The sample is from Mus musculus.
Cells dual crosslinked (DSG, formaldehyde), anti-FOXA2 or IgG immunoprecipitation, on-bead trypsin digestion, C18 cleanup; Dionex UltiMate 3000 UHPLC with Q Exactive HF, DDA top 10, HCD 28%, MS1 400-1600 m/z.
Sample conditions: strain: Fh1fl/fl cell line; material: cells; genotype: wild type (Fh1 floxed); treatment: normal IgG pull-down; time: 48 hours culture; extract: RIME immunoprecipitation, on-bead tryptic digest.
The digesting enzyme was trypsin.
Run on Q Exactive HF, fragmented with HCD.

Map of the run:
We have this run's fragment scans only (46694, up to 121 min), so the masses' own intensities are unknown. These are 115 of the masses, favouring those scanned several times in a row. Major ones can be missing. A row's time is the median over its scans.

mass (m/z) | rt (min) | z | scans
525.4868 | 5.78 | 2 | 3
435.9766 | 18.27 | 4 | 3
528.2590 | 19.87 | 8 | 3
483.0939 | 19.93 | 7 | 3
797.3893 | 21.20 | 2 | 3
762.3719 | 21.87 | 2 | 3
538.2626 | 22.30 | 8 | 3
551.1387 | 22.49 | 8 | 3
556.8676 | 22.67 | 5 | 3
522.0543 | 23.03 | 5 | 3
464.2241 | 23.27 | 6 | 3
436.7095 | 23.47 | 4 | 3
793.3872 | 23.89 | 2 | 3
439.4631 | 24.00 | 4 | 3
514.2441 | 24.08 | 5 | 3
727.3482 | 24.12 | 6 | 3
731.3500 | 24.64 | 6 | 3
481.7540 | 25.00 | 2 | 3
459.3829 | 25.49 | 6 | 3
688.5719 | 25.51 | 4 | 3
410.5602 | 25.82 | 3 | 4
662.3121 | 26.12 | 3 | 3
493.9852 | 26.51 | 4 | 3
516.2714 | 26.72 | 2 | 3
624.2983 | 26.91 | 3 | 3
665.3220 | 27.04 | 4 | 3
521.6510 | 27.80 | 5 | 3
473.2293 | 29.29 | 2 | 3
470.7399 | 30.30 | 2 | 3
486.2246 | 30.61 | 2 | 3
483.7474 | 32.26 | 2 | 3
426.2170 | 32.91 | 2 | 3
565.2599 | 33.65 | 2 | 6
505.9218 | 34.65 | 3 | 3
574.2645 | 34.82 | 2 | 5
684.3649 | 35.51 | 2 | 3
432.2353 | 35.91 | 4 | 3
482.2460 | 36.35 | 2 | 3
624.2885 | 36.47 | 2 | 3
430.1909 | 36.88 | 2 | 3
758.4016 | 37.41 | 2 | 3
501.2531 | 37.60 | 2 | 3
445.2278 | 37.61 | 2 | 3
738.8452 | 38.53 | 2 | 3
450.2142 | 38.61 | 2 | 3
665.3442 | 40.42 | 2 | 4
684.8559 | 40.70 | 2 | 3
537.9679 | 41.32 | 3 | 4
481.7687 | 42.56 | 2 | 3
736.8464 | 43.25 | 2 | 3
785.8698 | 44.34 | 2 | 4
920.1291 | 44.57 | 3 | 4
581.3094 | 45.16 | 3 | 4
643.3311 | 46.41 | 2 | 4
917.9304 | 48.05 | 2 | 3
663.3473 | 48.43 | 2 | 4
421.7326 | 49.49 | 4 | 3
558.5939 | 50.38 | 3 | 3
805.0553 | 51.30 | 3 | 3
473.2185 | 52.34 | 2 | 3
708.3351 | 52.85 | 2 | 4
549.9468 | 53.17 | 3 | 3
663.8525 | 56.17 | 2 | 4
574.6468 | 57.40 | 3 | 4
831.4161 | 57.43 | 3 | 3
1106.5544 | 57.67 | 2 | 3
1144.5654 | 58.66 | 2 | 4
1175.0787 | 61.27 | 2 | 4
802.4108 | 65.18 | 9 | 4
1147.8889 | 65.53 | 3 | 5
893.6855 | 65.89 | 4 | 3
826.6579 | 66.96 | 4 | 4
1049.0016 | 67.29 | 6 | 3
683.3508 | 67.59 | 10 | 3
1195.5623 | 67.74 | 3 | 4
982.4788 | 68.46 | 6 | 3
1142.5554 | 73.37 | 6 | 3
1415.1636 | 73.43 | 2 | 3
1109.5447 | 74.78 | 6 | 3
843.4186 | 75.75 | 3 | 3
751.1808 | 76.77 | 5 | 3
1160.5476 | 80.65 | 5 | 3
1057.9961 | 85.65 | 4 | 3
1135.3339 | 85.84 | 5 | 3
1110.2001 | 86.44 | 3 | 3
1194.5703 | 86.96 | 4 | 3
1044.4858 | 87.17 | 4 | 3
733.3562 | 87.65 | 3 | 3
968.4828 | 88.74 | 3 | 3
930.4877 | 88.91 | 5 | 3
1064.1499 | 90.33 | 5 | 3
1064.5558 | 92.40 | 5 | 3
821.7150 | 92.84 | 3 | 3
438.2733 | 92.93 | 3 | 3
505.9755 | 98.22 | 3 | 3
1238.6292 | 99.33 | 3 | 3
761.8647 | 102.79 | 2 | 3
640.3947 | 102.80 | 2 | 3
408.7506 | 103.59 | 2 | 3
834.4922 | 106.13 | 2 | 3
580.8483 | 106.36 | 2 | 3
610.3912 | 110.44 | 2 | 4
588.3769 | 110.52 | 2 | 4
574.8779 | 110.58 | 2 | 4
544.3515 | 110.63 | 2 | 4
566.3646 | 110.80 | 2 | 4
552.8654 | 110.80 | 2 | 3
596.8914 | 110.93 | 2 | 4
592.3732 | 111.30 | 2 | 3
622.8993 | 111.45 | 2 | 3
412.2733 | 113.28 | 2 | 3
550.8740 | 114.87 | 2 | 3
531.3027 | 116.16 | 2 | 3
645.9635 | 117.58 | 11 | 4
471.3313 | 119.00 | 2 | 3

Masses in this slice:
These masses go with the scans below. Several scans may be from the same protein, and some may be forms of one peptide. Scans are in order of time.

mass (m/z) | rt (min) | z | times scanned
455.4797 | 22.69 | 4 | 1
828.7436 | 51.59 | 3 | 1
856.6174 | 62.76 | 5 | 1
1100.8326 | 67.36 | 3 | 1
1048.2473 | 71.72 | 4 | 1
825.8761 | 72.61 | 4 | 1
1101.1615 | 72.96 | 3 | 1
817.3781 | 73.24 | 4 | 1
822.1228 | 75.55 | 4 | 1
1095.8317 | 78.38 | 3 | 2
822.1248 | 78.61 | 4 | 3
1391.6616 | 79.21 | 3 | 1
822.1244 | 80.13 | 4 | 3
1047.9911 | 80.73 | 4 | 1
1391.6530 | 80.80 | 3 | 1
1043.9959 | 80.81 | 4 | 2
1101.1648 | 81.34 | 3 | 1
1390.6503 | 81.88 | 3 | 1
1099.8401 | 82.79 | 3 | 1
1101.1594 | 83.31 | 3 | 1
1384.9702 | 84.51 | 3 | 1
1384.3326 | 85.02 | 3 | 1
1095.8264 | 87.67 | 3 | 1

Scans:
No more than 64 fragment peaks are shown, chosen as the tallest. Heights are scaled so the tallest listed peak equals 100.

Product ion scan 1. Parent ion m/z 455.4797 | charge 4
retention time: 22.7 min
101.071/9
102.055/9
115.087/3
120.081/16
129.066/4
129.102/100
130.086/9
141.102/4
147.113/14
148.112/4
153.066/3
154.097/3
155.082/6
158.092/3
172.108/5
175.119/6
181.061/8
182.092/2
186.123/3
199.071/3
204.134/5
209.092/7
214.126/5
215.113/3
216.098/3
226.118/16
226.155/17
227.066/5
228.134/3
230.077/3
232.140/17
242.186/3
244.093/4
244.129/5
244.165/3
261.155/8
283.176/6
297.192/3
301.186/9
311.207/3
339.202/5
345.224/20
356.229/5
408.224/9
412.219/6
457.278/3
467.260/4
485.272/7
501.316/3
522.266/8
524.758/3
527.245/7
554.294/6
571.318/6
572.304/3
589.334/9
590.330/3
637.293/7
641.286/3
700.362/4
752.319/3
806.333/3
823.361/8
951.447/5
Leading candidate: KLNESQAPKADN(deam)NFNK, 90%; KLNESQAPKADNN(deam)FNK, 5%
Explained peaks, assuming the first: {"imm Q": 101.07, "imm E": 102.06, "imm F": 120.08, "y(1)-H2O": 129.10, "y(1)-NH3": 130.09, "y(1)": 147.11, "b(2)": 242.19, "y(2)-NH3": 244.13, "y(2)": 261.16, "internal-APK": 297.19, "b(3)-NH3": 339.20, "b(3)": 356.23, "y(3)": 408.22, "internal-PKAD": 412.22, "a(4)": 457.28, "b(4)-H2O": 467.26, "b(4)": 485.27, "y(4)": 522.27, "y(9) 2+": 524.76, "internal-PKADN(deam)": 527.25, "b(5)-H2O": 554.29, "b(5)": 572.30, "y(5)": 637.29, "internal-PKADN(deam)N": 641.29, "b(6)": 700.36, "y(6)": 752.32, "y(7)-NH3": 806.33, "y(7)": 823.36, "y(8)": 951.45}

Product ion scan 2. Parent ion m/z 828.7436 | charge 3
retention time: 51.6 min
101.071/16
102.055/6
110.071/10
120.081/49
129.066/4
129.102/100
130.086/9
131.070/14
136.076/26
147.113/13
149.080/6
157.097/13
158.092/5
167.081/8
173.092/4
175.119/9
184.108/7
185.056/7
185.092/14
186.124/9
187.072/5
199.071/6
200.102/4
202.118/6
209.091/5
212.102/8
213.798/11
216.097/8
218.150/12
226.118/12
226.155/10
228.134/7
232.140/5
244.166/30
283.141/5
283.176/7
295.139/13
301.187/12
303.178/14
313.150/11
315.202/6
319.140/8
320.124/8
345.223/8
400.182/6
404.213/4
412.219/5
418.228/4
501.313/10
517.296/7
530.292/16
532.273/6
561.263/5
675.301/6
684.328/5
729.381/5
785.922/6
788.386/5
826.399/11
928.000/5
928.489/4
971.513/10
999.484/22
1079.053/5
Leading candidate: DDPSQSTNVLGEAK(fo)KLNESQAPK, 15%; DDPSQST(fo)NVLGEAKKLNESQAPK, 10%; DDPSQSTNVLGEAKK(fo)LNESQAPK, 10%; something unlisted, 65%
Explained peaks, assuming the first: {"imm Q": 101.07, "imm E": 102.06, "y(1)-H2O": 129.10, "y(1)-NH3": 130.09, "y(1)": 147.11, "y(2)-H2O": 226.16, "y(2)": 244.17, "y(3)": 315.20, "y(5)": 530.29, "y(17) 2+": 928.00, "y(18) 2+": 971.51, "y(20) 2+": 1079.05}

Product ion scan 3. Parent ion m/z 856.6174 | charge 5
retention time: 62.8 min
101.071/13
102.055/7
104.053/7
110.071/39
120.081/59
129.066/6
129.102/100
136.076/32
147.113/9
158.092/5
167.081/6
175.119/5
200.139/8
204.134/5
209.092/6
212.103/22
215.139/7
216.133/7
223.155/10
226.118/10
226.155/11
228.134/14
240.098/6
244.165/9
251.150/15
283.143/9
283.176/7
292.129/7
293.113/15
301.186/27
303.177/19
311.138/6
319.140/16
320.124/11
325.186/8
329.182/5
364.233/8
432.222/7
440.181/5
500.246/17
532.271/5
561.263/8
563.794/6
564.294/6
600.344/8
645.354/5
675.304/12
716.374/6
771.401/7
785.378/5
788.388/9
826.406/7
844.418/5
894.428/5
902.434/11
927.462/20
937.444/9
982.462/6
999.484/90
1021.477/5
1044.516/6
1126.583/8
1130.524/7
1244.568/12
Leading candidate: KLNESQAPKADNNFNKEQQNAFYEILNMPNLNEEQR, 90%
Explained peaks: {"imm Q": 101.07, "imm E": 102.06, "imm M": 104.05, "imm F": 120.08, "imm Y": 136.08, "y(1)-NH3": 158.09, "y(1)": 175.12, "y(2)": 303.18, "internal-PNL": 325.19, "y(3)": 432.22, "internal-FYE": 440.18, "y(8) 2+": 500.25, "y(4)": 561.26, "y(5)": 675.30, "b(7)": 771.40, "y(6)": 788.39, "y(7)": 902.43, "y(8)-NH3": 982.46, "y(8)": 999.48, "y(9)": 1130.52, "y(10)": 1244.57}

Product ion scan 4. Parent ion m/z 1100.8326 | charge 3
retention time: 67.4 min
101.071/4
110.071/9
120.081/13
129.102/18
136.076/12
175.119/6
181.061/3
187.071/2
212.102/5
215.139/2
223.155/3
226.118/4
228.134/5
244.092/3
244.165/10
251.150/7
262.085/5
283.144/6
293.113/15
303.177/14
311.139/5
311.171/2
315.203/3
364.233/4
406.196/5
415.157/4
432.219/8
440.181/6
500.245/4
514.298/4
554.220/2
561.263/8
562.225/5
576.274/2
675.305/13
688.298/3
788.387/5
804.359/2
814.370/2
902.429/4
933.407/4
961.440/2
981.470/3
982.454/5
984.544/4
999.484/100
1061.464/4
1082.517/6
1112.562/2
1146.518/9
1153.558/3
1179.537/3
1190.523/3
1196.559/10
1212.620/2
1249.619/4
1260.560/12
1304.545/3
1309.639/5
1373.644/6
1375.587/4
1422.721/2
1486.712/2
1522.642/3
Compared with scan 3, this peptide measures about 978.57 Da lighter. Recurring here: scan 3's y(2), y(3), y(4), y(5), y(6), y(7), y(8) and y(8) 2+.
Leading candidate: ADNNFNKEQQ(deam)NAFYEILNM(ox)PNLNEEQR, 60%; ADNNFNKEQQN(deam)AFYEILNM(ox)PNLNEEQR, 35%
Explained peaks, assuming the first: {"imm Q": 101.07, "imm F": 120.08, "imm Y": 136.08, "y(1)": 175.12, "b(2)": 187.07, "internal-PN": 212.10, "internal-LN": 228.13, "internal-Q(deam)N": 244.09, "internal-NM(ox)": 262.09, "internal-FY-CO": 283.14, "internal-YE": 293.11, "y(2)": 303.18, "internal-FY": 311.14, "internal-YEI": 406.20, "b(4)": 415.16, "y(3)": 432.22, "internal-FYE": 440.18, "y(8) 2+": 500.25, "y(4)": 561.26, "b(5)": 562.23, "y(5)": 675.31, "b(12) 2+": 688.30, "y(6)": 788.39, "b(7)": 804.36, "y(7)": 902.43, "b(8)": 933.41, "y(8)-H2O": 981.47, "y(8)-NH3": 982.45, "y(8)": 999.48, "b(9)": 1061.46, "y(9)-CH4SO": 1082.52, "y(9)": 1146.52, "y(10)-CH4SO": 1196.56, "y(10)": 1260.56, "b(11)": 1304.55, "y(11)-CH4SO": 1309.64, "y(11)": 1373.64, "b(12)": 1375.59, "b(13)": 1522.64}

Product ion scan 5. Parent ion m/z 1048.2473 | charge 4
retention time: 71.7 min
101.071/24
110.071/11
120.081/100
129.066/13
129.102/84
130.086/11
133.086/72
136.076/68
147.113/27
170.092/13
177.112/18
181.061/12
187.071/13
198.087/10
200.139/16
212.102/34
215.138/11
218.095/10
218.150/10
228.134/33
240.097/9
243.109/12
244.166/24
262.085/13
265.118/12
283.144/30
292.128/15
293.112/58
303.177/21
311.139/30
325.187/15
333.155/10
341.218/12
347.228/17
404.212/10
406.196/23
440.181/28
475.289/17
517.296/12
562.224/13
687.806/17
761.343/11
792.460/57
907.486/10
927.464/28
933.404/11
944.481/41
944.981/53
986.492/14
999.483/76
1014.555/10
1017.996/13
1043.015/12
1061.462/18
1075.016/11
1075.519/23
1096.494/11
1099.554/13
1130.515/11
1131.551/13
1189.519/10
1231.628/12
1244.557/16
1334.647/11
Leading candidate: ADNNFNKEQQNAFYEILNM(ox)PNLNEEQRN(deam)GFIQSLK via the M+2 peak, 90%
Explained peaks: {"imm Q": 101.07, "imm F": 120.08, "y(1)-H2O": 129.10, "y(1)-NH3": 130.09, "imm Y": 136.08, "y(1)": 147.11, "b(2)": 187.07, "internal-PNL": 325.19, "internal-NAF": 333.16, "internal-ILN": 341.22, "y(3)": 347.23, "internal-YEI": 406.20, "internal-FYE": 440.18, "y(4)": 475.29, "b(5)": 562.22, "b(12) 2+": 687.81, "b(13) 2+": 761.34, "y(7)": 792.46, "y(8)": 907.49, "b(8)": 933.40, "y(16) 2+": 944.48, "y(16) 2+ M+1": 944.98, "y(17) 2+": 1018.00, "y(18)-CH4SO 2+": 1043.02, "b(9)": 1061.46, "y(18) 2+": 1075.02, "y(18) 2+ M+1": 1075.52, "y(19)-CH4SO 2+": 1099.55, "y(19) 2+": 1131.55, "b(10)": 1189.52, "y(33) 3+": 1334.65}

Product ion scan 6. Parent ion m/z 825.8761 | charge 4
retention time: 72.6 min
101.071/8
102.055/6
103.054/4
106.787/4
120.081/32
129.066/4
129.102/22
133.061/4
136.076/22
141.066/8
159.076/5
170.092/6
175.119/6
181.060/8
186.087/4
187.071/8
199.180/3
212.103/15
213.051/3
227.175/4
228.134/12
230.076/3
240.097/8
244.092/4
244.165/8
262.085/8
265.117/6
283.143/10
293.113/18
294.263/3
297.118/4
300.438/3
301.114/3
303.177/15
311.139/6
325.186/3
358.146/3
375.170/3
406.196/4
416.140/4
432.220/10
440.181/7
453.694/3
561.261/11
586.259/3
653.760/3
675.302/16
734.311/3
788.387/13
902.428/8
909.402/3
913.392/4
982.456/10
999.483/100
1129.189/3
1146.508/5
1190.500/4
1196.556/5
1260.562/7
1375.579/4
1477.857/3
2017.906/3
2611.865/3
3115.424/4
Compared with scan 3, the neutral mass is about 978.58 Da lighter. Recurring here: scan 3's y(1), y(2), y(3), y(4), y(5), y(6), y(7) and y(8).
Leading candidate: ADNN(deam)FNKEQQNAFYEILNM(ox)PNLNEEQR, 85%; ADN(deam)NFNKEQQNAFYEILNM(ox)PNLNEEQR, 5%
Explained peaks, assuming the first: {"imm Q": 101.07, "imm E": 102.06, "imm F": 120.08, "imm Y": 136.08, "a(2)": 159.08, "y(1)": 175.12, "internal-NA": 186.09, "b(2)": 187.07, "internal-IL-CO": 199.18, "internal-PN": 212.10, "internal-IL": 227.18, "internal-LN": 228.13, "internal-DN": 230.08, "internal-NE": 244.09, "internal-NM(ox)": 262.09, "internal-YE-CO": 265.12, "internal-FY-CO": 283.14, "internal-YE": 293.11, "b(3)": 301.11, "y(2)": 303.18, "internal-FY": 311.14, "internal-PNL": 325.19, "internal-LNM(ox)": 375.17, "internal-YEI": 406.20, "b(4)": 416.14, "y(3)": 432.22, "internal-FYE": 440.18, "y(4)": 561.26, "y(5)": 675.30, "y(6)": 788.39, "y(7)": 902.43, "y(8)-NH3": 982.46, "y(8)": 999.48, "y(9)": 1146.51, "b(10)": 1190.50, "y(10)-CH4SO": 1196.56, "y(10)": 1260.56, "b(12)": 1375.58}

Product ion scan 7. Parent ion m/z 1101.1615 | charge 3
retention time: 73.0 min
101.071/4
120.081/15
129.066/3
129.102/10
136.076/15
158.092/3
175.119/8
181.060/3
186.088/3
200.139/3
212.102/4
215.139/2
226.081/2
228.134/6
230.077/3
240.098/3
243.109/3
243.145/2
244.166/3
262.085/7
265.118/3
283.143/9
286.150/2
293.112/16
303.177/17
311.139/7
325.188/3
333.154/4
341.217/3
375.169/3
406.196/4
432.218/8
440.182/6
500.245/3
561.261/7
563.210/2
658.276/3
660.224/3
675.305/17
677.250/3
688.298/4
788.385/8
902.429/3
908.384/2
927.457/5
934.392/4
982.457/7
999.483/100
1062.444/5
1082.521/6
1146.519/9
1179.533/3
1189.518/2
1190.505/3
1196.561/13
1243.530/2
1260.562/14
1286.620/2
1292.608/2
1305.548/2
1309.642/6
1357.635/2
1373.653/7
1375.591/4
Leading candidate: ADN(deam)NFNKEQQNAFYEILNM(ox)PNLNEEQR via the M+1 peak, 65%; ADN(deam)NFNKEQQN(deam)AFYEILNM(ox)PNLNEEQR, 10%; ADNN(deam)FNKEQQN(deam)AFYEILNM(ox)PNLNEEQR, 10%
Explained peaks, assuming the first: {"imm Q": 101.07, "imm F": 120.08, "imm Y": 136.08, "y(1)-NH3": 158.09, "y(1)": 175.12, "internal-NA": 186.09, "internal-LN-CO": 200.14, "internal-PN": 212.10, "internal-LN": 228.13, "internal-N(deam)N": 230.08, "internal-QN": 243.11, "internal-NK": 243.15, "internal-NM(ox)": 262.09, "internal-YE-CO": 265.12, "internal-FY-CO": 283.14, "y(2)-NH3": 286.15, "internal-YE": 293.11, "y(2)": 303.18, "internal-FY": 311.14, "internal-PNL": 325.19, "internal-NAF": 333.15, "internal-ILN": 341.22, "internal-LNM(ox)": 375.17, "internal-YEI": 406.20, "y(3)": 432.22, "internal-FYE": 440.18, "y(8) 2+": 500.25, "y(4)": 561.26, "b(5)": 563.21, "y(5)-NH3": 658.28, "b(6)-NH3": 660.22, "y(5)": 675.31, "b(6)": 677.25, "b(12) 2+": 688.30, "y(6)": 788.39, "y(7)": 902.43, "b(8)": 934.39, "y(8)-NH3": 982.46, "y(8)": 999.48, "b(9)": 1062.44, "y(9)-CH4SO": 1082.52, "y(9)": 1146.52, "b(10)": 1190.51, "y(10)-CH4SO": 1196.56, "y(10)-NH3": 1243.53, "y(10)": 1260.56, "y(11)-CH4SO": 1309.64, "y(11)": 1373.65, "b(12)": 1375.59}

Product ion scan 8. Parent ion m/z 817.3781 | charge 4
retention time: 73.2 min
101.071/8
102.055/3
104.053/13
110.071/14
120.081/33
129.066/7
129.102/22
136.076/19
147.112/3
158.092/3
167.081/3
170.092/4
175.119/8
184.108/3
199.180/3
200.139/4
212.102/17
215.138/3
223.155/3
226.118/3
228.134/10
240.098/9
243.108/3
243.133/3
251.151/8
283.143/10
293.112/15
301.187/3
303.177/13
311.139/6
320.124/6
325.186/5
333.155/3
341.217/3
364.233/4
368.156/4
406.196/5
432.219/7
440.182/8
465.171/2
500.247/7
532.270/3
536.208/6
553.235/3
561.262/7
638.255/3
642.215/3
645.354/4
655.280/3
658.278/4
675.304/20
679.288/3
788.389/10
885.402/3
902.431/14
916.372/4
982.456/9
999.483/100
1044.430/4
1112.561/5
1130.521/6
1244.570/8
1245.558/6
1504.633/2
Leading candidate: ADNN(-nh3)FNKEQQNAFYEILNMPNLNEEQR, 25%; ADNNFN(-nh3)KEQQNAFYEILNMPNLNEEQR, 25%; ADN(-nh3)NFNKEQQNAFYEILNMPNLNEEQR, 20%; something unlisted, 30%
Explained peaks, assuming the first: {"imm Q": 101.07, "imm E": 102.06, "imm M": 104.05, "imm F": 120.08, "imm Y": 136.08, "y(1)-NH3": 158.09, "y(1)": 175.12, "internal-PN-CO": 184.11, "internal-LN-CO": 200.14, "internal-PN": 212.10, "internal-EI-CO": 215.14, "internal-LN": 228.13, "internal-QN": 243.11, "internal-EI": 243.13, "internal-FY-CO": 283.14, "internal-YE": 293.11, "y(2)": 303.18, "internal-FY": 311.14, "internal-PNL": 325.19, "internal-NAF": 333.16, "internal-ILN": 341.22, "internal-YEI": 406.20, "y(3)": 432.22, "internal-FYE": 440.18, "y(8) 2+": 500.25, "y(4)": 561.26, "b(6)-NH3": 642.22, "y(5)-NH3": 658.28, "y(5)": 675.30, "b(12) 2+": 679.29, "y(6)": 788.39, "y(7)-NH3": 885.40, "y(7)": 902.43, "b(8)": 916.37, "y(8)-NH3": 982.46, "y(8)": 999.48, "b(9)": 1044.43, "y(9)": 1130.52, "y(10)": 1244.57, "b(13)": 1504.63}

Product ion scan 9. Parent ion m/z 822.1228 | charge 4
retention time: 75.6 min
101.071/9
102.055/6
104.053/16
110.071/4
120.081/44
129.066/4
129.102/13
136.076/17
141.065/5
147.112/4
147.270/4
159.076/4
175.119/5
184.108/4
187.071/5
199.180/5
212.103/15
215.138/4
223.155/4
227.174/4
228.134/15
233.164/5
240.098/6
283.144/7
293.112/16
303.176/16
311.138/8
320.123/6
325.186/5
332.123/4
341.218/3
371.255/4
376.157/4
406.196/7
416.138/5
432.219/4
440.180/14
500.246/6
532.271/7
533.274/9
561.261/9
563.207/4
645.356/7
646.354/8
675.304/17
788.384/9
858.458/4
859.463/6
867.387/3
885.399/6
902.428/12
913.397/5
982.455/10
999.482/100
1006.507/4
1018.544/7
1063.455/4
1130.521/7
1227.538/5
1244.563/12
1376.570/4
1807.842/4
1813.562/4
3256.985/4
Leading candidate: ADNN(deam)FNKEQQN(deam)AFYEILNMPNLNEEQR, 20%; ADN(deam)NFNKEQQN(deam)AFYEILNMPNLNEEQR, 20%; ADNN(deam)FN(deam)KEQQNAFYEILNMPNLNEEQR, 15%; ADN(deam)NFN(deam)KEQQNAFYEILNMPNLNEEQR, 10%; something unlisted, 35%
Explained peaks, assuming the first: {"imm Q": 101.07, "imm E": 102.06, "imm M": 104.05, "imm F": 120.08, "imm Y": 136.08, "a(2)": 159.08, "y(1)": 175.12, "internal-PN-CO": 184.11, "b(2)": 187.07, "internal-IL-CO": 199.18, "internal-PN": 212.10, "internal-IL": 227.17, "internal-LN": 228.13, "internal-FY-CO": 283.14, "internal-YE": 293.11, "y(2)": 303.18, "internal-FY": 311.14, "internal-PNL": 325.19, "internal-ILN": 341.22, "internal-YEI": 406.20, "b(4)": 416.14, "y(3)": 432.22, "internal-FYE": 440.18, "y(8) 2+": 500.25, "y(4)": 561.26, "b(5)": 563.21, "y(5)": 675.30, "y(6)": 788.38, "y(7)-NH3": 885.40, "y(7)": 902.43, "y(8)-NH3": 982.46, "y(8)": 999.48, "y(9)": 1130.52, "y(10)-NH3": 1227.54, "y(10)": 1244.56, "b(12)": 1376.57}

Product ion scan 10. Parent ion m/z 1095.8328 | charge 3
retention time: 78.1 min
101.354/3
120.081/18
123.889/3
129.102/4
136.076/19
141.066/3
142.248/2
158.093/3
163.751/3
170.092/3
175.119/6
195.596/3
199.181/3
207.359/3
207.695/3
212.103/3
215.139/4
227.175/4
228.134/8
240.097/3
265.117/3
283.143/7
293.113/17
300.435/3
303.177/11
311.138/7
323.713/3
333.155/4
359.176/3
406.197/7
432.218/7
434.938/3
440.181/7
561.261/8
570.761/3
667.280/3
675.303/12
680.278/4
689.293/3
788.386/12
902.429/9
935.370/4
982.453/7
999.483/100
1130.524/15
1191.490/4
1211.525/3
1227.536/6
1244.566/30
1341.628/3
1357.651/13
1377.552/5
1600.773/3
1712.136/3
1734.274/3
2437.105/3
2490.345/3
Leading candidate: ADNN(deam)FN(deam)KEQQNAFYEILNMPNLNEEQR, 25%; ADN(deam)NFN(deam)KEQQNAFYEILNMPNLNEEQR, 25%; ADN(deam)N(deam)FNKEQQNAFYEILNMPNLNEEQR, 20%; something unlisted, 30%
Explained peaks, assuming the first: {"imm F": 120.08, "imm Y": 136.08, "y(1)-NH3": 158.09, "y(1)": 175.12, "internal-IL-CO": 199.18, "internal-PN": 212.10, "internal-IL": 227.18, "internal-LN": 228.13, "internal-YE-CO": 265.12, "internal-FY-CO": 283.14, "internal-YE": 293.11, "y(2)": 303.18, "internal-FY": 311.14, "internal-NAF": 333.16, "internal-LNM": 359.18, "internal-YEI": 406.20, "y(3)": 432.22, "internal-FYE": 440.18, "y(4)": 561.26, "y(5)": 675.30, "b(12)-NH3 2+": 680.28, "y(6)": 788.39, "y(7)": 902.43, "b(8)": 935.37, "y(8)-NH3": 982.45, "y(8)": 999.48, "y(9)": 1130.52, "b(10)": 1191.49, "y(10)-NH3": 1227.54, "y(10)": 1244.57, "y(11)": 1357.65}

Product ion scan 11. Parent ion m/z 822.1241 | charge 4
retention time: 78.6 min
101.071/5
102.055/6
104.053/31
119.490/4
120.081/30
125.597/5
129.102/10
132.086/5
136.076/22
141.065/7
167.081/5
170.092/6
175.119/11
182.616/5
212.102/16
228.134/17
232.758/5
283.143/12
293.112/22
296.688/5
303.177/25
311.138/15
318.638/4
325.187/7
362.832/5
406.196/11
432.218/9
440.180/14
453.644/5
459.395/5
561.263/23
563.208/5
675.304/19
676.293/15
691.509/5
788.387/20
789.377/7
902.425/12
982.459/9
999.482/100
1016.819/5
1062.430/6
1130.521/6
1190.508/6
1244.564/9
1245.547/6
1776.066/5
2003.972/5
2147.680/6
Leading candidate: ADN(deam)NFNKEQQN(deam)AFYEILNMPNLNEEQR, 20%; ADN(deam)NFNKEQQNAFYEILNMPNLNEEQR via the M+1 peak, 15%; ADN(deam)NFNKEQQNAFYEILN(deam)MPNLNEEQR, 15%; ADNN(deam)FNKEQQN(deam)AFYEILNMPNLNEEQR, 15%; something unlisted, 35%
Explained peaks, assuming the first: {"imm Q": 101.07, "imm E": 102.06, "imm M": 104.05, "imm F": 120.08, "imm Y": 136.08, "y(1)": 175.12, "internal-PN": 212.10, "internal-LN": 228.13, "internal-FY-CO": 283.14, "internal-YE": 293.11, "y(2)": 303.18, "internal-FY": 311.14, "internal-PNL": 325.19, "internal-YEI": 406.20, "y(3)": 432.22, "internal-FYE": 440.18, "y(4)": 561.26, "b(5)": 563.21, "y(5)": 675.30, "y(6)": 788.39, "y(7)": 902.43, "y(8)-NH3": 982.46, "y(8)": 999.48, "y(9)": 1130.52, "b(10)": 1190.51, "y(10)": 1244.56}

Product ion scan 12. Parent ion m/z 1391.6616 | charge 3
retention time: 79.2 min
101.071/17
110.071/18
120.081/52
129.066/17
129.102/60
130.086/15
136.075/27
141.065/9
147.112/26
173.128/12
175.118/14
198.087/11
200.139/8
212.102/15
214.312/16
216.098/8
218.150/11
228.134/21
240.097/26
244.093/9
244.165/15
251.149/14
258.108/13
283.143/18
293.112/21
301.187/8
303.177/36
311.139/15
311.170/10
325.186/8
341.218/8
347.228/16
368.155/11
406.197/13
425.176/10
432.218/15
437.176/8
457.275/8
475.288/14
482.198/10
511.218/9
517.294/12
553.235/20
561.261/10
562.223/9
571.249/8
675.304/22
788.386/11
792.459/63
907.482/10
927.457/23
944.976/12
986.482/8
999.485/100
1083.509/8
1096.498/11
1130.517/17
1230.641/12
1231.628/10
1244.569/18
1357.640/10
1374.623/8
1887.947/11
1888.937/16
Leading candidate: ADNNFNKEQQNAFYEILNMPN(deam)LNEEQRN(deam)GFIQSLK, 20%; ADNNFNKEQQNAFYEILNMPNLN(deam)EEQRN(deam)GFIQSLK, 15%; ADNNFNKEQQNAFYEILNMPNLNEEQ(deam)RN(deam)GFIQSLK, 10%; ADNNFNKEQQNAFYEILNMPNLNEEQRN(deam)GFIQSLK via the M+1 peak, 10%; something unlisted, 45%
Explained peaks, assuming the first: {"imm Q": 101.07, "imm F": 120.08, "y(1)-H2O": 129.10, "y(1)-NH3": 130.09, "imm Y": 136.08, "y(1)": 147.11, "internal-ILN": 341.22, "y(3)": 347.23, "internal-YEI": 406.20, "y(4)-H2O": 457.28, "y(4)": 475.29, "internal-AFYE": 511.22, "b(5)": 562.22, "y(7)": 792.46, "y(8)": 907.48, "y(16) 2+": 944.98, "y(16)": 1888.94}

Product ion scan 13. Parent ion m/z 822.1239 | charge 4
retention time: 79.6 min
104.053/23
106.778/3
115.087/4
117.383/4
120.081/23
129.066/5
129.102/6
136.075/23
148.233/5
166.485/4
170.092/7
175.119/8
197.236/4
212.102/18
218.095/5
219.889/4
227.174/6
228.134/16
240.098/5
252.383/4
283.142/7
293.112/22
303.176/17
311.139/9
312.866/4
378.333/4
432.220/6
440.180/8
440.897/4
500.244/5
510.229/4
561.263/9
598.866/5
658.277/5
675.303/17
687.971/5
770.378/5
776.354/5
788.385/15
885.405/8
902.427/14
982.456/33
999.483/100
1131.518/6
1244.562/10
Leading candidate: ADN(deam)NFNKEQQN(deam)AFYEILNMPNLNEEQR, 10%; ADNN(deam)FNKEQQN(deam)AFYEILNMPNLNEEQR, 10%; ADNNFN(deam)KEQQN(deam)AFYEILNMPNLNEEQR, 10%; ADN(deam)N(deam)FNKEQQNAFYEILNMPNLNEEQR, 5%; something unlisted, 65%
Explained peaks, assuming the first: {"imm M": 104.05, "imm F": 120.08, "imm Y": 136.08, "y(1)": 175.12, "internal-PN": 212.10, "internal-IL": 227.17, "internal-LN": 228.13, "internal-FY-CO": 283.14, "internal-YE": 293.11, "y(2)": 303.18, "internal-FY": 311.14, "y(3)": 432.22, "internal-FYE": 440.18, "y(8) 2+": 500.24, "y(4)": 561.26, "y(5)-NH3": 658.28, "y(5)": 675.30, "y(6)-H2O": 770.38, "y(6)": 788.39, "y(7)-NH3": 885.41, "y(7)": 902.43, "y(8)-NH3": 982.46, "y(8)": 999.48, "y(10)": 1244.56}

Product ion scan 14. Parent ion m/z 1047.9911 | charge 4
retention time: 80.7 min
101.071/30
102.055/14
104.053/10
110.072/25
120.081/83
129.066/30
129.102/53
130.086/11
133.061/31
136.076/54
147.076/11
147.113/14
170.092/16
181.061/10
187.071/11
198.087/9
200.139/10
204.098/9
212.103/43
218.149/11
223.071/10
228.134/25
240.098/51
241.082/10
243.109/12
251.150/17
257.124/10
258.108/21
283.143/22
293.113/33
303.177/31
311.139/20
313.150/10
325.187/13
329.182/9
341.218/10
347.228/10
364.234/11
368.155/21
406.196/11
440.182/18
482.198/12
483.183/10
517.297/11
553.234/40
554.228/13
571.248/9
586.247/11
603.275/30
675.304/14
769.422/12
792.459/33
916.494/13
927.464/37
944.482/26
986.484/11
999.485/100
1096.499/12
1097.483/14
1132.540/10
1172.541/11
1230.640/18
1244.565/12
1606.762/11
Leading candidate: LNESQAPKADNNFNKEQQNAFYEILNM(ox)PNLNEEQR and a sodium ion in place of a proton (+21.982 Da), position not fixed by the fragments, 35%; something unlisted, 65%
Explained peaks: {"imm Q": 101.07, "imm E": 102.06, "imm M": 104.05, "imm F": 120.08, "imm Y": 136.08, "a(2)": 200.14, "b(2)": 228.13, "y(2)": 303.18, "internal-PNL": 325.19, "internal-ILN": 341.22, "internal-YEI": 406.20, "internal-FYE": 440.18, "y(5)": 675.30, "y(8)": 999.49, "b(28) 3+": 1096.50}

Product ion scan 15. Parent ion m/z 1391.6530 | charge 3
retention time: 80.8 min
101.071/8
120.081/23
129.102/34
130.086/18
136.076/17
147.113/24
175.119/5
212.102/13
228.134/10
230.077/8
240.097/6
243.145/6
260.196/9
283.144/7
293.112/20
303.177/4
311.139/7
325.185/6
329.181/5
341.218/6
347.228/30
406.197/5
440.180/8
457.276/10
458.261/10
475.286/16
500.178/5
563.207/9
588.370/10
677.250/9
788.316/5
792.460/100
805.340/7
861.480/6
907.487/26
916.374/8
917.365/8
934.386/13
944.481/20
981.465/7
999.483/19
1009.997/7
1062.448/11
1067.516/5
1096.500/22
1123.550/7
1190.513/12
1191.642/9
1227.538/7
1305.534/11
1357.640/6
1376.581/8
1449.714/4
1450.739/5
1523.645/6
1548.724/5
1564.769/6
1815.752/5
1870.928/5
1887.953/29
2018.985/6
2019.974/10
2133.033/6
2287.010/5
Relative to scan 6, this peptide measures about 872.46 Da heavier. Recurring here: scan 6's b(10). Moved by the same mass: scan 6's y(9) to 2018.99 (y(17) here), y(10) to 2133.03 (y(18) here).
Leading candidate: ADN(deam)NFNKEQQNAFYEILNMPNLNEEQRN(deam)GFIQSLK, 50%; ADNN(deam)FNKEQQNAFYEILNMPNLNEEQRN(deam)GFIQSLK, 40%
Explained peaks, assuming the first: {"imm Q": 101.07, "imm F": 120.08, "y(1)-H2O": 129.10, "y(1)-NH3": 130.09, "imm Y": 136.08, "y(1)": 147.11, "internal-PN": 212.10, "internal-LN": 228.13, "internal-N(deam)N": 230.08, "internal-NK": 243.15, "y(2)": 260.20, "internal-FY-CO": 283.14, "internal-YE": 293.11, "internal-FY": 311.14, "internal-PNL": 325.19, "internal-IQS": 329.18, "internal-ILN": 341.22, "y(3)": 347.23, "internal-YEI": 406.20, "internal-FYE": 440.18, "y(4)-H2O": 457.28, "y(4)-NH3": 458.26, "y(4)": 475.29, "b(5)": 563.21, "y(5)": 588.37, "b(6)": 677.25, "b(7)-NH3": 788.32, "y(7)": 792.46, "b(7)": 805.34, "y(8)": 907.49, "b(8)-H2O": 916.37, "b(8)-NH3": 917.37, "b(8)": 934.39, "y(16) 2+": 944.48, "y(17) 2+": 1010.00, "b(9)": 1062.45, "y(19) 2+": 1123.55, "b(10)": 1190.51, "y(10)": 1191.64, "y(12)": 1449.71, "y(16)-NH3": 1870.93, "y(16)": 1887.95, "y(17)": 2018.99, "y(17) M+1": 2019.97, "y(18)": 2133.03}

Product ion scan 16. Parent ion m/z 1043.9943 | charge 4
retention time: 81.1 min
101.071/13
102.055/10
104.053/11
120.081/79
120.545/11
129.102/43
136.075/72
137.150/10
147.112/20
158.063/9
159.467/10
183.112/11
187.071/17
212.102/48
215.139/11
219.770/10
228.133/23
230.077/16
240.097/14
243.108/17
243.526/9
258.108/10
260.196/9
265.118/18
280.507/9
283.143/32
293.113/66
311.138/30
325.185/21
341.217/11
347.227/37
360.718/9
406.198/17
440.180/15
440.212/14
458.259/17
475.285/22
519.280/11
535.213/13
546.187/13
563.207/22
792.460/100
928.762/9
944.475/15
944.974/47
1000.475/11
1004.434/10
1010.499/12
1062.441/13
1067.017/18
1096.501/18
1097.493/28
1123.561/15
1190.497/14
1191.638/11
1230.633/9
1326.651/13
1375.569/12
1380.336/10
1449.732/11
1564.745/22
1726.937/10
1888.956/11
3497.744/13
Compared with scan 6, the neutral mass is about 872.47 Da heavier. The peaks in common include that scan's b(2), b(10) and b(12).
Leading candidate: ADN(deam)NFNKEQQNAFYEILNMPNLNEEQRN(deam)GFIQSLK, 55%; ADNN(deam)FNKEQQNAFYEILNMPNLNEEQRN(deam)GFIQSLK, 30%; something unlisted, 15%
Explained peaks, assuming the first: {"imm Q": 101.07, "imm E": 102.06, "imm M": 104.05, "imm F": 120.08, "y(1)-H2O": 129.10, "imm Y": 136.08, "y(1)": 147.11, "b(2)": 187.07, "internal-PN": 212.10, "internal-LN": 228.13, "internal-N(deam)N": 230.08, "internal-EQ-H2O": 240.10, "internal-QN": 243.11, "internal-EQ": 258.11, "y(2)": 260.20, "internal-YE-CO": 265.12, "internal-FY-CO": 283.14, "internal-YE": 293.11, "internal-FY": 311.14, "internal-PNL": 325.19, "internal-ILN": 341.22, "y(3)": 347.23, "internal-YEI": 406.20, "internal-FYE": 440.18, "y(4)-NH3": 458.26, "y(4)": 475.29, "internal-YEIL": 519.28, "a(5)": 535.21, "b(5)": 563.21, "y(7)": 792.46, "y(16) 2+": 944.48, "b(9)": 1062.44, "y(18) 2+": 1067.02, "y(19) 2+": 1123.56, "b(10)": 1190.50, "y(10)": 1191.64, "b(12)": 1375.57, "y(12)": 1449.73}

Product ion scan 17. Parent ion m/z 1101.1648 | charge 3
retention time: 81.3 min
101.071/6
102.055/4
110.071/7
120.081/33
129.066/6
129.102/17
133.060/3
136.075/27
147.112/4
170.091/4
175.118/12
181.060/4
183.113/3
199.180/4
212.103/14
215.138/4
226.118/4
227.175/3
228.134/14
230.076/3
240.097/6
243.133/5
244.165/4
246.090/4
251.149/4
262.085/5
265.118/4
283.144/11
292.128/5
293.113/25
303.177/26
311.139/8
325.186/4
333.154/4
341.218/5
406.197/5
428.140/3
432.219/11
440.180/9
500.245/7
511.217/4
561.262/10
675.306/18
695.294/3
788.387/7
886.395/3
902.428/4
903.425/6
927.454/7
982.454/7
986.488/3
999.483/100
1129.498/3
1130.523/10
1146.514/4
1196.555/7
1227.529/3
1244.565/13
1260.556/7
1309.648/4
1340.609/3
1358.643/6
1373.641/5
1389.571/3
Leading candidate: ADNNFN(deam)KEQQNAFYEILNM(ox)PNLNEEQR via the M+1 peak, 20%; ADN(deam)NFNKEQQNAFYEILNM(ox)PNLNEEQR via the M+1 peak, 15%; ADNNFN(deam)KEQQN(deam)AFYEILNM(ox)PNLNEEQR, 5%; ADNN(deam)FNKEQQN(deam)AFYEILNM(ox)PNLNEEQR, 5%; something unlisted, 55%
Explained peaks, assuming the first: {"imm Q": 101.07, "imm E": 102.06, "imm F": 120.08, "imm Y": 136.08, "y(1)": 175.12, "internal-IL-CO": 199.18, "internal-PN": 212.10, "internal-EI-CO": 215.14, "internal-IL": 227.18, "internal-LN": 228.13, "internal-DN": 230.08, "internal-EI": 243.13, "internal-NM(ox)": 262.09, "internal-YE-CO": 265.12, "internal-FY-CO": 283.14, "internal-YE": 293.11, "y(2)": 303.18, "internal-FY": 311.14, "internal-PNL": 325.19, "internal-NAF": 333.15, "internal-ILN": 341.22, "internal-YEI": 406.20, "y(3)": 432.22, "internal-FYE": 440.18, "y(8) 2+": 500.25, "internal-AFYE": 511.22, "y(4)": 561.26, "y(5)": 675.31, "y(6)": 788.39, "y(7)": 902.43, "y(7) M+1": 903.43, "y(8)-NH3": 982.45, "y(8)": 999.48, "y(9)-NH3": 1129.50, "y(9)": 1146.51, "y(10)-CH4SO": 1196.56, "y(10)": 1260.56, "y(11)-CH4SO": 1309.65, "y(11)": 1373.64}

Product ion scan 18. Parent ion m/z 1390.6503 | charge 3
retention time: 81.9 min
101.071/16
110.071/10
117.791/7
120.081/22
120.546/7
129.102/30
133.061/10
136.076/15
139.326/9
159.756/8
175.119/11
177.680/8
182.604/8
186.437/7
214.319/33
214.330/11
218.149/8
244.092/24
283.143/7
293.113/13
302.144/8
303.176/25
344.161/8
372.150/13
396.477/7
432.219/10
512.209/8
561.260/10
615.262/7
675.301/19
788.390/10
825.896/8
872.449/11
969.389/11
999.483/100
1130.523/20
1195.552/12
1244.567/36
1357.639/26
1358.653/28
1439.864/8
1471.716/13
Leading candidate: LNESQAP(ox)KADNNFNKEQQNAFYEILNMPNLNEEQR via the M+3 peak, 45%; LN(deam)ESQAPKADNNFNKEQQNAFYEILNM(ox)PNLNEEQR via the M+2 peak, 10%; LNESQAPKADNNFNKEQQN(deam)AFYEILNM(ox)PNLNEEQR via the M+2 peak, 5%; LNESQAPKADNNFN(deam)KEQQNAFYEILNM(ox)PNLNEEQR via the M+2 peak, 5%; something unlisted, 35%
Explained peaks, assuming the first: {"imm Q": 101.07, "imm F": 120.08, "imm Y": 136.08, "y(1)": 175.12, "internal-NE": 244.09, "internal-YE": 293.11, "y(2)": 303.18, "y(3)": 432.22, "y(4)": 561.26, "y(5)": 675.30, "y(6)": 788.39, "y(8)": 999.48, "y(9)": 1130.52, "y(10)": 1244.57, "y(11)": 1357.64, "y(11) M+1": 1358.65}

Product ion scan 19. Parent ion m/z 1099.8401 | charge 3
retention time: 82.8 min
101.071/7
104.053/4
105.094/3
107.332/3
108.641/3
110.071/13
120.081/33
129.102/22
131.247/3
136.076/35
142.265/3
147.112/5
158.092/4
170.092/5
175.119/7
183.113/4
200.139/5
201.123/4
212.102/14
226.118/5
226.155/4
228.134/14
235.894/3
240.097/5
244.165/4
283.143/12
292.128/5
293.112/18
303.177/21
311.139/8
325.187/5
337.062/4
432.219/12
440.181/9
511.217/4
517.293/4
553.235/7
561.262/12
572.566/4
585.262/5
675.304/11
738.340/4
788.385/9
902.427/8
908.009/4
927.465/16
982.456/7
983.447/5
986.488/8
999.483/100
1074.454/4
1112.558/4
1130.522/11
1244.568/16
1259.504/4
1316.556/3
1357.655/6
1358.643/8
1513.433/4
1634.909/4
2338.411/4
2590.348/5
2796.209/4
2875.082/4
Against scan 3, this peptide measures about 981.55 Da lighter. The peaks in common include scan 3's y(3), y(4), y(5), y(6), y(7), y(8), y(9) and y(10).
Leading candidate: ADNNFNK(me)EQQNAFYEILNMPNLNEEQR, 85%; something unlisted, 15%
Explained peaks: {"imm Q": 101.07, "imm M": 104.05, "imm F": 120.08, "imm Y": 136.08, "y(1)-NH3": 158.09, "y(1)": 175.12, "internal-LN-CO": 200.14, "internal-PN": 212.10, "internal-LN": 228.13, "internal-FY-CO": 283.14, "internal-YE": 293.11, "y(2)": 303.18, "internal-FY": 311.14, "internal-PNL": 325.19, "y(3)": 432.22, "internal-FYE": 440.18, "internal-AFYE": 511.22, "y(4)": 561.26, "y(5)": 675.30, "y(6)": 788.39, "y(7)": 902.43, "y(8)-NH3": 982.46, "y(8)": 999.48, "y(9)": 1130.52, "y(10)": 1244.57, "y(11)": 1357.66}

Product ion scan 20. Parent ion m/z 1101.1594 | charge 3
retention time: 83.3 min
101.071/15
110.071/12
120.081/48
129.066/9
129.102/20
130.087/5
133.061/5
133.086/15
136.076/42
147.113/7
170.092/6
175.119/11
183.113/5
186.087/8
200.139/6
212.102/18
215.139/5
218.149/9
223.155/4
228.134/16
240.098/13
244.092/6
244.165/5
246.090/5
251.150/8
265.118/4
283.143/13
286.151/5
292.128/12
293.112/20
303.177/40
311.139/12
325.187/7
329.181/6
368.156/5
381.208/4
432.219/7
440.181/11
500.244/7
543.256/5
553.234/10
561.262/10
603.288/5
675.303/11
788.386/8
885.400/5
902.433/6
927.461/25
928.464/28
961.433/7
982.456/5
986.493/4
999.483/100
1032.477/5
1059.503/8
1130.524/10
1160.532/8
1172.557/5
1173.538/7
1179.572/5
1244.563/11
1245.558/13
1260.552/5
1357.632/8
Leading candidate: ADNN(deam)FNKEQQN(deam)AFYEILNM(ox)PNLNEEQR, 10%; ADNNFN(deam)KEQQN(deam)AFYEILNM(ox)PNLNEEQR, 10%; ADN(deam)NFNKEQQN(deam)AFYEILNM(ox)PNLNEEQR, 10%; ADNN(deam)FN(deam)KEQQNAFYEILNM(ox)PNLNEEQR, 5%; something unlisted, 65%
Explained peaks, assuming the first: {"imm Q": 101.07, "imm F": 120.08, "imm Y": 136.08, "y(1)": 175.12, "internal-LN-CO": 200.14, "internal-PN": 212.10, "internal-LN": 228.13, "internal-QN(deam)": 244.09, "internal-YE-CO": 265.12, "internal-FY-CO": 283.14, "y(2)-NH3": 286.15, "internal-YE": 293.11, "y(2)": 303.18, "internal-FY": 311.14, "internal-PNL": 325.19, "y(3)": 432.22, "internal-FYE": 440.18, "y(8) 2+": 500.24, "y(4)-H2O": 543.26, "y(4)": 561.26, "y(5)": 675.30, "y(6)": 788.39, "y(7)-NH3": 885.40, "y(7)": 902.43, "y(8)-NH3": 982.46, "y(8)": 999.48, "y(10)": 1260.55}

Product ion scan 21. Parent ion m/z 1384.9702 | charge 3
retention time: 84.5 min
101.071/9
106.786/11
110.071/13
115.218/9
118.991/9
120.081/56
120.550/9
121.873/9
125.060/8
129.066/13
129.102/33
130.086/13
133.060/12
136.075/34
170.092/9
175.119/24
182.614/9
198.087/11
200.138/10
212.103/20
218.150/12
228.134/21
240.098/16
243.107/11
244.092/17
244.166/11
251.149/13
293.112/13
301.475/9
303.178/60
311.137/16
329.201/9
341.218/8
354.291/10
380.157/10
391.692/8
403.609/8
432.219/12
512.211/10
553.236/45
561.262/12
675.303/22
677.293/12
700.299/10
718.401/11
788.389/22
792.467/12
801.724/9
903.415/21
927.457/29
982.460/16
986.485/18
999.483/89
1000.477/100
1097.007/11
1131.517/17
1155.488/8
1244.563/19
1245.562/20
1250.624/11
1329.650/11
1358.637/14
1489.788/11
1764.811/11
Leading candidate: LNESQAPKADNNFNKEQQN(deam)AFYEILNMPN(deam)LNEEQR, 15%; LNESQAPKADNNFN(deam)KEQQNAFYEILNMPN(deam)LNEEQR, 15%; LNESQAPKADN(deam)NFNKEQQNAFYEILNMPN(deam)LNEEQR, 10%; LNESQAPKADNNFNKEQQNAFYEILNMPN(deam)LNEEQR via the M+1 peak, 10%; something unlisted, 50%
Explained peaks, assuming the first: {"imm Q": 101.07, "imm F": 120.08, "imm Y": 136.08, "y(1)": 175.12, "a(2)": 200.14, "b(2)": 228.13, "y(2)": 303.18, "internal-ILN": 341.22, "y(3)": 432.22, "y(4)": 561.26, "y(5)": 675.30, "y(6)": 788.39, "y(7)": 903.42, "y(8)-H2O": 982.46, "y(8)": 1000.48, "y(9)": 1131.52, "y(10)": 1245.56, "y(11)": 1358.64}

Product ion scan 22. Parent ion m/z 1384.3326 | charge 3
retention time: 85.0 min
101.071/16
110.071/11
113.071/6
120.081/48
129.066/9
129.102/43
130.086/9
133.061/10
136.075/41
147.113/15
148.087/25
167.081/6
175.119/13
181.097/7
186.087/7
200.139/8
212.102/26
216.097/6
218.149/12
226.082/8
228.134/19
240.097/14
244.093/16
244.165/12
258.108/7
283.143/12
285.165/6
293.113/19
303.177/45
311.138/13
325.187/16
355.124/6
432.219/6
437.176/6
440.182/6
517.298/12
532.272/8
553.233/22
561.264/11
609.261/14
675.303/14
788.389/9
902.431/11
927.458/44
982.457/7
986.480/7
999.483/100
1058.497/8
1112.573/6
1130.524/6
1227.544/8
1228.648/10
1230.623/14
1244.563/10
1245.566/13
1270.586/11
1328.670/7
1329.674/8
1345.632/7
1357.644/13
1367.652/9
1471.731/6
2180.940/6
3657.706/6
Relative to scan 3, the neutral mass is about 128.07 Da lighter. Recurring here: scan 3's y(3), y(4), y(5), y(6), y(7), y(8), y(9) and y(10).
Leading candidate: LNESQAPKADNNFNKEQQNAFYEILNMPNLNEEQR, 90%
Explained peaks: {"imm Q": 101.07, "imm F": 120.08, "imm Y": 136.08, "y(1)": 175.12, "a(2)": 200.14, "b(2)": 228.13, "y(2)-H2O": 285.17, "y(2)": 303.18, "internal-PNL": 325.19, "y(3)": 432.22, "internal-FYE": 440.18, "y(4)": 561.26, "y(5)": 675.30, "y(6)": 788.39, "y(7)": 902.43, "y(8)-NH3": 982.46, "y(8)": 999.48, "y(9)": 1130.52, "y(10)-NH3": 1227.54, "y(10)": 1244.56, "y(10) M+1": 1245.57, "y(11)": 1357.64}

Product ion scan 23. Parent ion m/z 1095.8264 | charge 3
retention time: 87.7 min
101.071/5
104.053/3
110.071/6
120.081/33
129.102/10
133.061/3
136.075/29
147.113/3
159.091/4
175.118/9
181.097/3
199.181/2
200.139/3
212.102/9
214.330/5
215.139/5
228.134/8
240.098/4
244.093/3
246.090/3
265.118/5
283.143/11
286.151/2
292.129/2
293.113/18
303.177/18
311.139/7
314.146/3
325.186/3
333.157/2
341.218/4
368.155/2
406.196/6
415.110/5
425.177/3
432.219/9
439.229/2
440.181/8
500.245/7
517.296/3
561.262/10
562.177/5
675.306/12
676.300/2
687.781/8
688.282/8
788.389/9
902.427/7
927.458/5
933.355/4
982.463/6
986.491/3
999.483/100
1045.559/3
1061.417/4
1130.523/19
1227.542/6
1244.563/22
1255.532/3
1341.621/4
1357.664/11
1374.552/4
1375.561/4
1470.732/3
Leading candidate: ADN(deam)NFNKEQQNAFYEILNMPNLNEEQR via the M+1 peak, 10%; ADNNFN(deam)KEQQN(deam)AFYEILNMPNLNEEQR, 10%; ADNN(deam)FNKEQQN(deam)AFYEILNMPNLNEEQR, 5%; ADN(deam)NFNKEQQN(deam)AFYEILNMPNLNEEQR, 5%; something unlisted, 70%
Explained peaks, assuming the first: {"imm Q": 101.07, "imm M": 104.05, "imm F": 120.08, "imm Y": 136.08, "y(1)": 175.12, "internal-LN-CO": 200.14, "internal-PN": 212.10, "internal-LN": 228.13, "internal-NE": 244.09, "internal-NM": 246.09, "internal-YE-CO": 265.12, "internal-FY-CO": 283.14, "y(2)-NH3": 286.15, "internal-YE": 293.11, "y(2)": 303.18, "internal-FY": 311.14, "internal-QNA": 314.15, "internal-PNL": 325.19, "internal-NAF": 333.16, "internal-ILN": 341.22, "internal-YEI": 406.20, "y(3)": 432.22, "internal-PNLN": 439.23, "internal-FYE": 440.18, "y(8) 2+": 500.25, "y(4)": 561.26, "y(5)": 675.31, "y(6)": 788.39, "y(7)": 902.43, "y(8)-NH3": 982.46, "y(8)": 999.48, "y(9)": 1130.52, "y(10)-NH3": 1227.54, "y(10)": 1244.56, "y(12)": 1470.73}

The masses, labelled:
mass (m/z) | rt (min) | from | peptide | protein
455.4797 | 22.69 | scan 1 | KLNESQAPKADN(deam)NFNK (site uncertain) | spa of Staphylococcus aureus, a contaminant
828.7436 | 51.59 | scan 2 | DDPSQSTNVLGEAK(fo)KLNESQAPK (only a guess) | spa of Staphylococcus aureus, a contaminant, if the peptide is right
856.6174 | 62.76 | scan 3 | KLNESQAPKADNNFNKEQQNAFYEILNMPNLNEEQR | spa of Staphylococcus aureus, a contaminant
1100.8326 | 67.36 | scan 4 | ADNNFNKEQQ(deam)NAFYEILNM(ox)PNLNEEQR (site uncertain) | spa of Staphylococcus aureus, a contaminant
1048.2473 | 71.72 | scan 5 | ADNNFNKEQQNAFYEILNM(ox)PNLNEEQRN(deam)GFIQSLK via the M+2 peak | spa of Staphylococcus aureus, a contaminant
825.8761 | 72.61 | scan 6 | ADNN(deam)FNKEQQNAFYEILNM(ox)PNLNEEQR (site uncertain) | spa of Staphylococcus aureus, a contaminant
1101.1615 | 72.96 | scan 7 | ADN(deam)NFNKEQQNAFYEILNM(ox)PNLNEEQR via the M+1 peak (modification uncertain) | spa of Staphylococcus aureus, a contaminant
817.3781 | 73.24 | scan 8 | ADNN(-nh3)FNKEQQNAFYEILNMPNLNEEQR (only a guess) | spa of Staphylococcus aureus, a contaminant, if the peptide is right
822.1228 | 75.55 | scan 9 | ADNN(deam)FNKEQQN(deam)AFYEILNMPNLNEEQR (only a guess) | spa of Staphylococcus aureus, a contaminant, if the peptide is right
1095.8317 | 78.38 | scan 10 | ADNN(deam)FN(deam)KEQQNAFYEILNMPNLNEEQR (only a guess) | spa of Staphylococcus aureus, a contaminant, if the peptide is right
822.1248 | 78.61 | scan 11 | ADN(deam)NFNKEQQN(deam)AFYEILNMPNLNEEQR (only a guess) | spa of Staphylococcus aureus, a contaminant, if the peptide is right
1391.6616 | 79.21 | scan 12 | ADNNFNKEQQNAFYEILNMPN(deam)LNEEQRN(deam)GFIQSLK (only a guess) | spa of Staphylococcus aureus, a contaminant, if the peptide is right
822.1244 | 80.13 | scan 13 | ADN(deam)NFNKEQQN(deam)AFYEILNMPNLNEEQR (only a guess) | spa of Staphylococcus aureus, a contaminant, if the peptide is right
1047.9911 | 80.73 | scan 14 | LNESQAPKADNNFNKEQQNAFYEILNM(ox)PNLNEEQR and a sodium ion in place of a proton (+21.982 Da), position not fixed by the fragments (only a guess) | spa of Staphylococcus aureus, a contaminant, if the peptide is right
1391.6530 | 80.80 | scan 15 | ADN(deam)NFNKEQQNAFYEILNMPNLNEEQRN(deam)GFIQSLK (site uncertain) | spa of Staphylococcus aureus, a contaminant
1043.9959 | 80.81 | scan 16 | ADN(deam)NFNKEQQNAFYEILNMPNLNEEQRN(deam)GFIQSLK (site uncertain) | spa of Staphylococcus aureus, a contaminant
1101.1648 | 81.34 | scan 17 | ADNNFN(deam)KEQQNAFYEILNM(ox)PNLNEEQR via the M+1 peak (only a guess) | spa of Staphylococcus aureus, a contaminant, if the peptide is right
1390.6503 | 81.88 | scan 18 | LNESQAP(ox)KADNNFNKEQQNAFYEILNMPNLNEEQR via the M+3 peak (only a guess) | spa of Staphylococcus aureus, a contaminant, if the peptide is right
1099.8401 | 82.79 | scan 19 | ADNNFNK(me)EQQNAFYEILNMPNLNEEQR | spa of Staphylococcus aureus, a contaminant
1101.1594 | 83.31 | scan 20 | ADNN(deam)FNKEQQN(deam)AFYEILNM(ox)PNLNEEQR (only a guess) | spa of Staphylococcus aureus, a contaminant, if the peptide is right
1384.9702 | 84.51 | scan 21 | LNESQAPKADNNFNKEQQN(deam)AFYEILNMPN(deam)LNEEQR (only a guess) | spa of Staphylococcus aureus, a contaminant, if the peptide is right
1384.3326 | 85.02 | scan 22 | LNESQAPKADNNFNKEQQNAFYEILNMPNLNEEQR | spa of Staphylococcus aureus, a contaminant
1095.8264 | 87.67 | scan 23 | ADN(deam)NFNKEQQNAFYEILNMPNLNEEQR via the M+1 peak (only a guess) | spa of Staphylococcus aureus, a contaminant, if the peptide is right

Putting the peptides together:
- Scans 1, 3, 4, 5, 6, 7, 15, 16, 19 and 22: 5 peptides of Immunoglobulin G-binding protein A (spa, P38507, Staphylococcus aureus), a common contaminant. These scans cover residues 145-188 of its 508 residues. Scans 2, 8, 9, 10, 11, 12, 13, 14, 17, 18, 20, 21 and 23 may belong here too.